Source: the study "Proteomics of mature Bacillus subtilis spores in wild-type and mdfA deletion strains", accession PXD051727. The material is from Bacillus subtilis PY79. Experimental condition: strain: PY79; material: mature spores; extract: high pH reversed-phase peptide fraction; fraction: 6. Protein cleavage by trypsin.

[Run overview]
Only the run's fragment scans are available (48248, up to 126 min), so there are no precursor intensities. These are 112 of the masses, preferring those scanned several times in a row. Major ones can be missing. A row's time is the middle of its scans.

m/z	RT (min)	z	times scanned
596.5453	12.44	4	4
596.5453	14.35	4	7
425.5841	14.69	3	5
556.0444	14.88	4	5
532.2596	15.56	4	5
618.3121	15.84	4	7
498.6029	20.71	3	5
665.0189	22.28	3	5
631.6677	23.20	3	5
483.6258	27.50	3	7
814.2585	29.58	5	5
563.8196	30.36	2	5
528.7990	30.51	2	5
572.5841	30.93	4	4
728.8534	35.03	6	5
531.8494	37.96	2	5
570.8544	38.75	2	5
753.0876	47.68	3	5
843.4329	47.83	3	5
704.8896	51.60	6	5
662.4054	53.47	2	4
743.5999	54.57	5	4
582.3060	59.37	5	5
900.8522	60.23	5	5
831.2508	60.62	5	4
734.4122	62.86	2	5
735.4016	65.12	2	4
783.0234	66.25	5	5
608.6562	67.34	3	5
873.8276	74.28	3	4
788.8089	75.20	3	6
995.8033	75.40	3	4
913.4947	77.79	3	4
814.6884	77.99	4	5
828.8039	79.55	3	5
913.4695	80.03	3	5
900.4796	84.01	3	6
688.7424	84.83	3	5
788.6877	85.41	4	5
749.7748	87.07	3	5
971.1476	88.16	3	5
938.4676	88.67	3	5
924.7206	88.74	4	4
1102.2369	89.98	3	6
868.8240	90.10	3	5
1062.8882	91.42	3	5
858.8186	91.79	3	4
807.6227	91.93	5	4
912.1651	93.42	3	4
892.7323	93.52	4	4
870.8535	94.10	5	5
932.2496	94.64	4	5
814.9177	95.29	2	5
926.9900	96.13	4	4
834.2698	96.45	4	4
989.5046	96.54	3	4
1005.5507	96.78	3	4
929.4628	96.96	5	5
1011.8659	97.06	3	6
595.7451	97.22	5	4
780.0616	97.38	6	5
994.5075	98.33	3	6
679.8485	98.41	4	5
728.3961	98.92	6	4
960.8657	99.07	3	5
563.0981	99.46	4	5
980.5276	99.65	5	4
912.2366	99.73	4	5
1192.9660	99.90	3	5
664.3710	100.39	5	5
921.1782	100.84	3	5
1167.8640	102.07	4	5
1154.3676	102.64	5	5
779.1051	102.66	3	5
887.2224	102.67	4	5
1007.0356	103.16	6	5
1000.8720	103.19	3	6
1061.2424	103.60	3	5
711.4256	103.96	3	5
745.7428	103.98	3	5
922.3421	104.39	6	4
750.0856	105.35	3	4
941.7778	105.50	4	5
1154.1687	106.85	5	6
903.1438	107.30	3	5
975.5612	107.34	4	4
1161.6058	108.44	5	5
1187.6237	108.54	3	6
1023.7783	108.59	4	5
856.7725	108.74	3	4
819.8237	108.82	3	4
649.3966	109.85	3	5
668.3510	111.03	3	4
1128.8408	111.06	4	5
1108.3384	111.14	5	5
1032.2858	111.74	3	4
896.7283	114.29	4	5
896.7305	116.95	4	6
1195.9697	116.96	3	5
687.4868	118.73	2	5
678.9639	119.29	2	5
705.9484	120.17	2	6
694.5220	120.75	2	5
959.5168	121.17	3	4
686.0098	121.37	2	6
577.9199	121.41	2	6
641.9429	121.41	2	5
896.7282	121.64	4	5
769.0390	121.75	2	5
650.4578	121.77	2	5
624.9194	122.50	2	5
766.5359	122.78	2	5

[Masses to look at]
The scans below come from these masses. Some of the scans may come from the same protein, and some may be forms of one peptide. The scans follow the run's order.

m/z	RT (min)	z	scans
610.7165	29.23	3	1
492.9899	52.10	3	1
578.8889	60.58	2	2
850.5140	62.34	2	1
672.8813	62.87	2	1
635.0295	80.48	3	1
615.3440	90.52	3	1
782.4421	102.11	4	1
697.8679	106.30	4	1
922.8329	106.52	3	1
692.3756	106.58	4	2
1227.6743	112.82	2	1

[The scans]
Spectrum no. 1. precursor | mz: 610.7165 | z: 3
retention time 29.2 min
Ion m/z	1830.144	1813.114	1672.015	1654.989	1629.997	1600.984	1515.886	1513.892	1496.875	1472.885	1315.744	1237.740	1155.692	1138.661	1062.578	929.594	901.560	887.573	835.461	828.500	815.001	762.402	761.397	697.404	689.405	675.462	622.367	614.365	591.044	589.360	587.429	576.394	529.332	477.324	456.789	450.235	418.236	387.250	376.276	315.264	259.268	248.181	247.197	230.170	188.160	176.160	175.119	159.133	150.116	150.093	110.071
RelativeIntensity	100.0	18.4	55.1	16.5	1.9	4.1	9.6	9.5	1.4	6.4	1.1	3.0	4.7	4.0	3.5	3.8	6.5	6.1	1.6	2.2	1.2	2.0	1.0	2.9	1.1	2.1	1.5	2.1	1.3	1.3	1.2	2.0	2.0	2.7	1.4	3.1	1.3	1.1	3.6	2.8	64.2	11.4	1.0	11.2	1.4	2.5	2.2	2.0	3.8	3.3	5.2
Likeliest peptide: [TMT6plex]-K[TMT6plex]GERPEVVTK[TMT6plex] [fairly confident, 90%]
From: Putative Rieske 2Fe-2S iron-sulfur protein YhfW (yhfW, O07622)
Fragment assignments:
whole tag: 230.170
y1: 376.276
b3^2: 387.250
b4-NH3^2: 456.789
y2: 477.324
y7^2: 529.332
y3: 576.394
b1: 587.429
y9^2: 622.367
y4: 675.462
y6: 901.560
b4: 929.594
b6-NH3: 1138.661
b6: 1155.692
b7-NH3: 1237.740
precursor: 1830.144

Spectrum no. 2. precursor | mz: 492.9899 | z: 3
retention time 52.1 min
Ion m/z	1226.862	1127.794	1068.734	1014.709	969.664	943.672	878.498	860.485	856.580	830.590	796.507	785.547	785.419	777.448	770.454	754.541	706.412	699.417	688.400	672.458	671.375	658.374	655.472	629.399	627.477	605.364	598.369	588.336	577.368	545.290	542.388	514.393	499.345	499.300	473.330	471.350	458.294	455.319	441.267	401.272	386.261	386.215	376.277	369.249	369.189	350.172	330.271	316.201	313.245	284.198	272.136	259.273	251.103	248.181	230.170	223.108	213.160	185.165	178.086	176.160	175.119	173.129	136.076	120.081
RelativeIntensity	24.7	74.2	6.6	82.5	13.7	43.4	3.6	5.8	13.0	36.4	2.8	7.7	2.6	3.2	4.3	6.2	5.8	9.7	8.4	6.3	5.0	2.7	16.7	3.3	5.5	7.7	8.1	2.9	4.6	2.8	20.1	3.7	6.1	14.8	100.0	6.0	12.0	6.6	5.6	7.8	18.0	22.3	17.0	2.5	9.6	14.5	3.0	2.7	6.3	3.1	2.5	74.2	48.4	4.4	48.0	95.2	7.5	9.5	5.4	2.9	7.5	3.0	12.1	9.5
Likeliest peptide: SYVLAIK[TMT6plex]PK[TMT6plex] [confident, 99%]
From: Putative Rieske 2Fe-2S iron-sulfur protein YhfW (yhfW, O07622)
Fragment assignments:
immonium Y: 136.076
int. VL-CO: 185.165
int. VL: 213.160
a2: 223.108
whole tag: 230.170
b2: 251.103
int. VLA: 284.198
b3: 350.172
y1: 376.277
y2-H2O: 455.319
int. IK[TMT6plex]: 471.350
y2: 473.330
y5-NH3^2: 499.345
int. AIK[TMT6plex]: 542.388
int. LAIK[TMT6plex]: 655.472
y3: 830.590
y4: 943.672
y5: 1014.709
y6: 1127.794
y7: 1226.862

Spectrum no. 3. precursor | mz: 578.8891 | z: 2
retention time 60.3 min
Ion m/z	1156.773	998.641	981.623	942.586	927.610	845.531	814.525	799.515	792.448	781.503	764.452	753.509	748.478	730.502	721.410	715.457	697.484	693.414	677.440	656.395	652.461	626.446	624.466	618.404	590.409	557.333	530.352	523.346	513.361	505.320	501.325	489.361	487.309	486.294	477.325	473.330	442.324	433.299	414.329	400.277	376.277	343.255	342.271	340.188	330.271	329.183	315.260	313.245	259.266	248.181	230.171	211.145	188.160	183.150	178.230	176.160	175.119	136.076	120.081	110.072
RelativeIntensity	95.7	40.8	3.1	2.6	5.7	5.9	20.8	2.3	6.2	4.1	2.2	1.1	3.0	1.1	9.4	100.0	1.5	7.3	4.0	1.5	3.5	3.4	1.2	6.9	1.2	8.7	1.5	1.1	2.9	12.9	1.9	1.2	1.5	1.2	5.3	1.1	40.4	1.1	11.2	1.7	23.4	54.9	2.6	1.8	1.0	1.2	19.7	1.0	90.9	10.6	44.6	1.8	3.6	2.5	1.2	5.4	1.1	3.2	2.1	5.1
Likeliest peptide: unknown

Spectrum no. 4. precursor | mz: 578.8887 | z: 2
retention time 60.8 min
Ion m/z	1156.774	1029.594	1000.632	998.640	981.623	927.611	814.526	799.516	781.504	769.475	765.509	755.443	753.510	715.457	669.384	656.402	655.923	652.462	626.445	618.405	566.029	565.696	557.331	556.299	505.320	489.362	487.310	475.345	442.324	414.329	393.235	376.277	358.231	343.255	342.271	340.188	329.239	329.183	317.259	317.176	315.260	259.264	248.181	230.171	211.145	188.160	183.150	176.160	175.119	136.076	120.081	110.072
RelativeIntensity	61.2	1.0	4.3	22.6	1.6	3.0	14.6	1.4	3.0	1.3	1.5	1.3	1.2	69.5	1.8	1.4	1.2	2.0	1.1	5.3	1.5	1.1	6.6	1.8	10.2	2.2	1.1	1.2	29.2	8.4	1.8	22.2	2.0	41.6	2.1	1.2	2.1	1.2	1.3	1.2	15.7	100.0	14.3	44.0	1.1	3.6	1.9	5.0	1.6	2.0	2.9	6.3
Likeliest peptide: unknown

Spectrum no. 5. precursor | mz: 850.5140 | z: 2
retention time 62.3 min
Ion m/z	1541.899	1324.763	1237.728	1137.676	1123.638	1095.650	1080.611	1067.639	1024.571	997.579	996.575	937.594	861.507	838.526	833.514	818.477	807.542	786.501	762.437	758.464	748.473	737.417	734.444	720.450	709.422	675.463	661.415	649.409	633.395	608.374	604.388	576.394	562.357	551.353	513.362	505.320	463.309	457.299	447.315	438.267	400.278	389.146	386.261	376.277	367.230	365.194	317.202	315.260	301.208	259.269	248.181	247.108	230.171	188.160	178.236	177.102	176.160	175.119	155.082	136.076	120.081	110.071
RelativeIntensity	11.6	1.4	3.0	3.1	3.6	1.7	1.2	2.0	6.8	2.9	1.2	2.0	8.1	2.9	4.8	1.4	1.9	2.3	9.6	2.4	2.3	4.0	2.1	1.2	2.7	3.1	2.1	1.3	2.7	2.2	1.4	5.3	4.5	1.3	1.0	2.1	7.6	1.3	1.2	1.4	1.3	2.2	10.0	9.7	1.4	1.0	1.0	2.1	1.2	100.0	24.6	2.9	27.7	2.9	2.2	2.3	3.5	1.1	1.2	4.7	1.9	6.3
Likeliest peptide: no reliable match

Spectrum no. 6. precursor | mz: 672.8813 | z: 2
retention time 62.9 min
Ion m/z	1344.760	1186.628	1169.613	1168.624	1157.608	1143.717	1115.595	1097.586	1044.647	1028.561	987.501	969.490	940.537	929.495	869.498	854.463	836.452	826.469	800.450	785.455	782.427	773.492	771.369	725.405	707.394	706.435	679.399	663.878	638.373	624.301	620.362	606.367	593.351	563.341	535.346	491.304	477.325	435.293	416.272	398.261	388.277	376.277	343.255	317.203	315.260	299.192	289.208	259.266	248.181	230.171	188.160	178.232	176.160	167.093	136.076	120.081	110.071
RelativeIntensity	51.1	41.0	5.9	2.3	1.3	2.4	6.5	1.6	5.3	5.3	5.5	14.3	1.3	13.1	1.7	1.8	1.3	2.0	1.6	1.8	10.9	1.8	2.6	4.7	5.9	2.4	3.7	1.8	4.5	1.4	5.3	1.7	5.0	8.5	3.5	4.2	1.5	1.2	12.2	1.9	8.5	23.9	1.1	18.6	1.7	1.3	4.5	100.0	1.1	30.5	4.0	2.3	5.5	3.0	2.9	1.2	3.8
Likeliest peptide: not identified

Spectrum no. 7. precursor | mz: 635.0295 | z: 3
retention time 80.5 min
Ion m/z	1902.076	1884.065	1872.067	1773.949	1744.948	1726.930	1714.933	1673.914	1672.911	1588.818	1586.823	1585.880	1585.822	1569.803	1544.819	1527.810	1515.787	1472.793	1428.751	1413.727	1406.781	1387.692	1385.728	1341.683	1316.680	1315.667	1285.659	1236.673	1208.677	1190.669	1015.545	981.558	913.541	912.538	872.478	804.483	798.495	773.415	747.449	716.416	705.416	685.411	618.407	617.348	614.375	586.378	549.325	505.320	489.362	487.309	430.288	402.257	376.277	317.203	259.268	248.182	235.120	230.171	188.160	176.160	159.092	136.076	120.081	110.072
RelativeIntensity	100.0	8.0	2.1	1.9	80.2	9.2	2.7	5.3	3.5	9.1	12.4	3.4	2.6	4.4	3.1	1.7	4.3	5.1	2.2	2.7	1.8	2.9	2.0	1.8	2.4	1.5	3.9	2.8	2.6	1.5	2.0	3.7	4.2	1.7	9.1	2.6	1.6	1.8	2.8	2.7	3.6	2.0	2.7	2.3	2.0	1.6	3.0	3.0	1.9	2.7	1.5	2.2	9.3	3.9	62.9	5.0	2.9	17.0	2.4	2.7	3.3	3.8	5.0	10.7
Likeliest peptide: unknown
Seems to contain ions of: [TMT6plex]-TAFVGVHTGHLGFYADWVPHEIEK[TMT6plex], charge 5, m/z 634.54; its peaks: y1 376.277, b2 402.257, y2 505.320, b3 549.325, y3 618.407, b5 705.416, y4 747.449, b6 804.483, y6 981.558, b10 1236.673, b12 1406.781

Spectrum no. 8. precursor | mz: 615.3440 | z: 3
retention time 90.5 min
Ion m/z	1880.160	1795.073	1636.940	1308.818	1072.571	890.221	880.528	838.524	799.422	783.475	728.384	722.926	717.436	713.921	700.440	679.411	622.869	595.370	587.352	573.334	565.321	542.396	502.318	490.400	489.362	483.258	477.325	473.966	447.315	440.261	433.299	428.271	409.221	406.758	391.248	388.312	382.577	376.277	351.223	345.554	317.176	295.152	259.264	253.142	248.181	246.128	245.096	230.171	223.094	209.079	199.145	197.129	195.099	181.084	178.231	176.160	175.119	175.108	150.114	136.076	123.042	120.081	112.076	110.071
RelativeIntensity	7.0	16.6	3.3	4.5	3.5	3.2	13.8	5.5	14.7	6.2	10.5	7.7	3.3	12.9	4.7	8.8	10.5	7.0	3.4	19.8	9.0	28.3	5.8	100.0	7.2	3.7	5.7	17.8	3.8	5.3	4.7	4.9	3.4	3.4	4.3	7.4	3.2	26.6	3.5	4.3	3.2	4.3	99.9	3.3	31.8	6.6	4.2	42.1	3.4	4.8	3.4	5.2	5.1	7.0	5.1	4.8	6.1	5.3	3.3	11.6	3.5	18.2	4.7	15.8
Likeliest peptide: [TMT6plex]-FSTYAVPM[Oxidation]IIGEIR isolated at M+2 [tentative, 60%]
From: RNA polymerase sigma-G factor (sigG, P19940), if the peptide is right
Fragment assignments:
immonium F: 120.081
immonium Y: 136.076
y1: 175.119
whole tag: 230.171
b3: 565.321
y5: 587.352
y6: 700.440
b4: 728.384
y7-CH4SO: 783.475
b5: 799.422
y8-CH4SO: 880.528

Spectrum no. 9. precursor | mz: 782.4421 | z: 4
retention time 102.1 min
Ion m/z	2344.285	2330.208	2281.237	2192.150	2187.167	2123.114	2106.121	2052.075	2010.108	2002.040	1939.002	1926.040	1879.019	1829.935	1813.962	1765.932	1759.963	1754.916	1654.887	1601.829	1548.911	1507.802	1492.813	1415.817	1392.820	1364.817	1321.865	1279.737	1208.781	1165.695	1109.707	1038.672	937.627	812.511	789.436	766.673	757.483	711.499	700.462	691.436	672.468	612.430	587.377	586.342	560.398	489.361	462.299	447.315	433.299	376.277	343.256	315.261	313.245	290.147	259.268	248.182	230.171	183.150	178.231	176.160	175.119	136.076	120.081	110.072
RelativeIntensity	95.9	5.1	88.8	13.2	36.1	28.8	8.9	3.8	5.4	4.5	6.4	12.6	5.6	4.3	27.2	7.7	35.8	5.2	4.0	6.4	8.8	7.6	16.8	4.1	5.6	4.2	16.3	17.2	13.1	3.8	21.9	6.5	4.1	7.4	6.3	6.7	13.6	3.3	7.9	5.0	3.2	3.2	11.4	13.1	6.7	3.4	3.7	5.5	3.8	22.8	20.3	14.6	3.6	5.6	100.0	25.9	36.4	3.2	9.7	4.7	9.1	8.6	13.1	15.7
Likeliest peptide: [TMT6plex]-IPFIGPM[Oxidation]SENEDNILVATGFK[TMT6plex]K[TMT6plex] isolated at M+3 [fairly confident, 85%]
From: Putative Rieske 2Fe-2S iron-sulfur protein YhfW (yhfW, O07622)
Fragment assignments:
immonium F: 120.081
whole tag: 230.171
a1: 315.261
b1: 343.256
y1: 376.277
b3: 587.377
a4: 672.468
b4: 700.462
b5: 757.483
y4: 937.627
y5: 1038.672
y6: 1109.707
y7: 1208.781
y8: 1321.865

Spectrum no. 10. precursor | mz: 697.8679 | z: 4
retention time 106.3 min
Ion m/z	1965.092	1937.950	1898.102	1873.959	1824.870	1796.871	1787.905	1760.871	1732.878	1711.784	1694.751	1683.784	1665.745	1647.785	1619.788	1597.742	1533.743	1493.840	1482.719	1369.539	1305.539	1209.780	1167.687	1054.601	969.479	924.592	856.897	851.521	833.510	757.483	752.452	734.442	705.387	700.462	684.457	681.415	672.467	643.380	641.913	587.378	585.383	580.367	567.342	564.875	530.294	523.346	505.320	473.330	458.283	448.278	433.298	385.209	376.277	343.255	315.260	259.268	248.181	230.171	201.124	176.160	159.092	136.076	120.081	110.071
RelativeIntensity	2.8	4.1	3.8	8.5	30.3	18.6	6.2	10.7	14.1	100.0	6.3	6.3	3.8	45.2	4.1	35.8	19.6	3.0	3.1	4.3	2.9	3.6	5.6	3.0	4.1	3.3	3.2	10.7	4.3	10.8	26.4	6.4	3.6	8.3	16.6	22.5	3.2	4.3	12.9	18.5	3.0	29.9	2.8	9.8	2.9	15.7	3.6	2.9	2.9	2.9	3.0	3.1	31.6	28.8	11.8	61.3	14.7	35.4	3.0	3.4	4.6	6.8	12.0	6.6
Likeliest peptide: [TMT6plex]-IPFIGPM[Oxidation]SENEDNILVATGFK[TMT6plex] + a sodium ion in place of a proton (+21.982 Da) (site open) [fairly confident, 90%]
From: Putative Rieske 2Fe-2S iron-sulfur protein YhfW (yhfW, O07622)
Fragment assignments:
immonium F: 120.081
whole tag: 230.171
a1: 315.260
b1: 343.255
y1: 376.277
y2: 523.346
y3: 580.367
b3: 587.378
a4: 672.467
y4: 681.415
b4: 700.462
y5-H2O: 734.442
y5: 752.452
b5: 757.483
y6-H2O: 833.510
y6: 851.521
b11: 1482.719
b12-CH4SO: 1533.743
b12: 1597.742
b13-CH4SO: 1647.785
a13: 1683.784
b13-NH3: 1694.751
b13: 1711.784
b14-CH4SO: 1760.871
y14: 1787.905
a14: 1796.871
b14: 1824.870
b15-CH4SO: 1873.959
b15: 1937.950

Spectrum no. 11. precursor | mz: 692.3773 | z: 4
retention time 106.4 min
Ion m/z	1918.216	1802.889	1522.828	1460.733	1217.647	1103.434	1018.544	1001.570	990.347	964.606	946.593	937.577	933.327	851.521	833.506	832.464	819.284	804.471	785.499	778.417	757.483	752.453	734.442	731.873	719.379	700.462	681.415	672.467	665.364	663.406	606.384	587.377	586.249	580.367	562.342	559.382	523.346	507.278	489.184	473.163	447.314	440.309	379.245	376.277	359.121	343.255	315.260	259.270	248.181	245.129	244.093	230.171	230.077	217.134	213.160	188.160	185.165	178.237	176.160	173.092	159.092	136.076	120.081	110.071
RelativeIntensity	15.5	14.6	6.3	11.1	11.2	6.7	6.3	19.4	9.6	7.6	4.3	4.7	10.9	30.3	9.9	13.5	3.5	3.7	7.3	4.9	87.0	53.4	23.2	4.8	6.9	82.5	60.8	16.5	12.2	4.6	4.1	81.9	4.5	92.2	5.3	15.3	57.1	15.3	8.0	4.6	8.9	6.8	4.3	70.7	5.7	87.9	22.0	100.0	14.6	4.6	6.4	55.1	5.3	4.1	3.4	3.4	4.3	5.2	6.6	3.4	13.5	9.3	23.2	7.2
Relative to scan 10, this peptide measures about 21.96 Da lighter. Recurring here: scan 10's b4, b5, y1, y2, y3, y4, y5 and y6. Moved by the same mass: that scan's b11 to 1460.733, b14 to 1802.889.
Likeliest peptide: [TMT6plex]-IPFIGPM[Oxidation]SENEDNILVATGFK[TMT6plex] [confident, 99%]
From: Putative Rieske 2Fe-2S iron-sulfur protein YhfW (yhfW, O07622)
Fragment assignments:
immonium F: 120.081
int. AT: 173.092
int. LV-CO: 185.165
int. LV: 213.160
int. PF-CO: 217.134
int. DN: 230.077
whole tag: 230.171
int. EN: 244.093
int. PF: 245.129
a1: 315.260
b1: 343.255
int. NED: 359.121
y1: 376.277
b2: 440.309
int. NEDN: 473.163
y2: 523.346
a3: 559.382
y3: 580.367
b3: 587.377
y4-H2O: 663.406
a4: 672.467
y4: 681.415
b4: 700.462
y5-H2O: 734.442
y5: 752.453
b5: 757.483
y6-H2O: 833.506
y6: 851.521
b7-CH4SO: 937.577
y7-H2O: 946.593
y7: 964.606
b7: 1001.570
b9: 1217.647
b11: 1460.733
b14: 1802.889

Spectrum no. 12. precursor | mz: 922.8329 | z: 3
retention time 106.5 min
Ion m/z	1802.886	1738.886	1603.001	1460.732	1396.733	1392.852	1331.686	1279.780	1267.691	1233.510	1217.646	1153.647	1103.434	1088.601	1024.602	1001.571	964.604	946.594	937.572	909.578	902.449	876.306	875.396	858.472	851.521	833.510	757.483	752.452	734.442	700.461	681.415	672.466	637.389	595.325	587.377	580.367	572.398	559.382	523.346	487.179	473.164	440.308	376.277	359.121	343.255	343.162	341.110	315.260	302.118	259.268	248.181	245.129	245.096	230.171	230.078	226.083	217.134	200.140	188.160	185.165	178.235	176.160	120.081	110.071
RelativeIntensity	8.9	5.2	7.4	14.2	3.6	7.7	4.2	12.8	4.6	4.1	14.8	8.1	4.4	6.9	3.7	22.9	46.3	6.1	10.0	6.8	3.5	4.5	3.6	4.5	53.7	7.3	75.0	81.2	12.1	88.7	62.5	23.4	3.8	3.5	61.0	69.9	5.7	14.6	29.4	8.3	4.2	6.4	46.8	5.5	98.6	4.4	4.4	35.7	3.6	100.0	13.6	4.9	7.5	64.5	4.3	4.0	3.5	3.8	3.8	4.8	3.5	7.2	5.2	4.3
Same neutral mass as scan 11, at another charge and at about the same time. Shared peaks include scan 11's b14, y1, y2, y3, y4, y5, y6 and y7.
Likeliest peptide: [TMT6plex]-IPFIGPM[Oxidation]SENEDNILVATGFK[TMT6plex] [confident, 99%]
From: Putative Rieske 2Fe-2S iron-sulfur protein YhfW (yhfW, O07622)
Fragment assignments:
immonium F: 120.081
int. PF-CO: 217.134
int. DN: 230.078
whole tag: 230.171
int. PM[Oxidation]: 245.096
int. PF: 245.129
int. GPM[Oxidation]: 302.118
a1: 315.260
int. NED-H2O: 341.110
int. DNI: 343.162
b1: 343.255
int. NED: 359.121
y1: 376.277
b2: 440.308
int. NEDN: 473.164
y2: 523.346
a3: 559.382
y3: 580.367
b3: 587.377
a4: 672.466
y4: 681.415
b4: 700.461
y5-H2O: 734.442
y5: 752.452
b5: 757.483
y6-H2O: 833.510
y6: 851.521
b7-CH4SO: 937.572
y7-H2O: 946.594
y7: 964.604
b7: 1001.571
b8-CH4SO: 1024.602
b8: 1088.601
b9-CH4SO: 1153.647
b9: 1217.646
b10-CH4SO: 1267.691
b10: 1331.686
b11-CH4SO: 1396.733
b11: 1460.732
b14-CH4SO: 1738.886
b14: 1802.886

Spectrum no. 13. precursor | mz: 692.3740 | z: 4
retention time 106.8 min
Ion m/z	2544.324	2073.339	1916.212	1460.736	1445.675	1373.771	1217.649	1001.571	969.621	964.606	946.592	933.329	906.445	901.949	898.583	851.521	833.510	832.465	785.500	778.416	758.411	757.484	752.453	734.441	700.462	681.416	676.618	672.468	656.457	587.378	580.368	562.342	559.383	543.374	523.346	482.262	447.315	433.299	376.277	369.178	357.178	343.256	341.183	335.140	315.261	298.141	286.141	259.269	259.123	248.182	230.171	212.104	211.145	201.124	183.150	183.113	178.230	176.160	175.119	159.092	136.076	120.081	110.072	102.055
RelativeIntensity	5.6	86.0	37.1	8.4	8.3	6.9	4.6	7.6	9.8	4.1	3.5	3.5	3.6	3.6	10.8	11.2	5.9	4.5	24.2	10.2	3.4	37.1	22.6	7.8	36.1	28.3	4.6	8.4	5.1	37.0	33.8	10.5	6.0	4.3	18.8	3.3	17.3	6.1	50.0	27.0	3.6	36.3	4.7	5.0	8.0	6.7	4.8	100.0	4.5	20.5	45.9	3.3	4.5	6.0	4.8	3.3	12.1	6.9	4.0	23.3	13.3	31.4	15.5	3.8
The same neutral mass as scan 12, in a different charge state and at about the same time. The peaks in common include that scan's b11, y1, y2, y3, y4, y5, y6 and y7.
Likeliest peptide: [TMT6plex]-IPFIGPM[Oxidation]SENEDNILVATGFK[TMT6plex] [confident, 99%]
From: Putative Rieske 2Fe-2S iron-sulfur protein YhfW (yhfW, O07622)
Fragment assignments:
immonium E: 102.055
immonium F: 120.081
whole tag: 230.171
a1: 315.261
b1: 343.256
y1: 376.277
y2: 523.346
a3: 559.383
y3: 580.368
b3: 587.378
a4: 672.468
y4: 681.416
b4: 700.462
y5-H2O: 734.441
y5: 752.453
b5: 757.484
y6-H2O: 833.510
y6: 851.521
y7-H2O: 946.592
y7: 964.606
b7: 1001.571
b9: 1217.649
b11: 1460.736

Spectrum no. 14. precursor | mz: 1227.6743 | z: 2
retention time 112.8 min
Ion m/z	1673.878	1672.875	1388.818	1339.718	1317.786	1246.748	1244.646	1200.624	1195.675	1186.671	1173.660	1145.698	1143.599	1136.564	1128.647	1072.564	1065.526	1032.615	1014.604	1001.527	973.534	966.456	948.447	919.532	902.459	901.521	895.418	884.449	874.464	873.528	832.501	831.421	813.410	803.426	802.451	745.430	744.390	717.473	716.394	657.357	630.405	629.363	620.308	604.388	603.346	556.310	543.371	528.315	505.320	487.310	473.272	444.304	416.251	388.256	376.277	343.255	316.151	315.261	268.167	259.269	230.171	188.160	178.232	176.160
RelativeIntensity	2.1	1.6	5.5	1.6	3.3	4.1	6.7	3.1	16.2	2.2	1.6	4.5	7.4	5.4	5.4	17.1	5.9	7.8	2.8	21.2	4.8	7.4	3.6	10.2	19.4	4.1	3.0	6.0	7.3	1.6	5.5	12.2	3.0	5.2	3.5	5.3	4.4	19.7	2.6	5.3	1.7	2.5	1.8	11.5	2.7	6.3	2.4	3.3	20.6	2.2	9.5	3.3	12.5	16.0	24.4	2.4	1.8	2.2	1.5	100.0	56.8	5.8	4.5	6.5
Likeliest peptide: [TMT6plex]-WGM[Oxidation]TSSAVAATLLSDLVEK[TMT6plex] isolated at M+1 [confident, 99%]
From: Putative Rieske 2Fe-2S iron-sulfur protein YhfW (yhfW, O07622)
Fragment assignments:
whole tag: 230.171
int. LSD: 316.151
y1: 376.277
a1: 388.256
b1: 416.251
b2: 473.272
y2-H2O: 487.310
y2: 505.320
b3-CH4SO: 556.310
y3: 604.388
b3: 620.308
b4-CH4SO: 657.357
y4: 717.473
b5-CH4SO: 744.390
b6-CH4SO: 831.421
y5: 832.501
b6: 895.418
y6-H2O: 901.521
b7-CH4SO: 902.459
y6: 919.532
b7-H2O: 948.447
b7: 966.456
b8-CH4SO: 1001.527
y7-H2O: 1014.604
y7: 1032.615
b8: 1065.526
b9-CH4SO: 1072.564
b9: 1136.564
b10-CH4SO: 1143.599
y8: 1145.698
b11-CH4SO: 1244.646
y9: 1246.748
y10: 1317.786
y11: 1388.818
b15-CH4SO: 1672.875
b15-CH4SO+i: 1673.878

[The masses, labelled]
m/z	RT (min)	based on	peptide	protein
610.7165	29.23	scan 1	[TMT6plex]-K[TMT6plex]GERPEVVTK[TMT6plex]	yhfW
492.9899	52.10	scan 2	SYVLAIK[TMT6plex]PK[TMT6plex]	yhfW
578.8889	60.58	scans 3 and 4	unknown	-
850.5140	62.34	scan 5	unknown	-
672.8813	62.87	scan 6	unknown	-
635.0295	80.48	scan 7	unknown	-
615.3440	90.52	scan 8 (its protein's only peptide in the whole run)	[TMT6plex]-FSTYAVPM[Oxidation]IIGEIR isolated at M+2 (uncertain)	sigG, if the peptide is right (rests on one peptide)
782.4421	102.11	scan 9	[TMT6plex]-IPFIGPM[Oxidation]SENEDNILVATGFK[TMT6plex]K[TMT6plex] isolated at M+3	yhfW
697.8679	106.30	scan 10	[TMT6plex]-IPFIGPM[Oxidation]SENEDNILVATGFK[TMT6plex], carrying a sodium ion in place of a proton (+21.982 Da) at an undetermined site	yhfW
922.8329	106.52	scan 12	[TMT6plex]-IPFIGPM[Oxidation]SENEDNILVATGFK[TMT6plex]	yhfW
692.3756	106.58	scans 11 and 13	[TMT6plex]-IPFIGPM[Oxidation]SENEDNILVATGFK[TMT6plex]	yhfW
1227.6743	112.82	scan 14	[TMT6plex]-WGM[Oxidation]TSSAVAATLLSDLVEK[TMT6plex] isolated at M+1	yhfW

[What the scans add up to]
- Scans 1, 2, 9, 10, 11, 12, 13 and 14: 5 peptides of Putative Rieske 2Fe-2S iron-sulfur protein YhfW (yhfW, O07622). These scans cover residues 212-221, 255-263 and 342-382 of its 509 residues.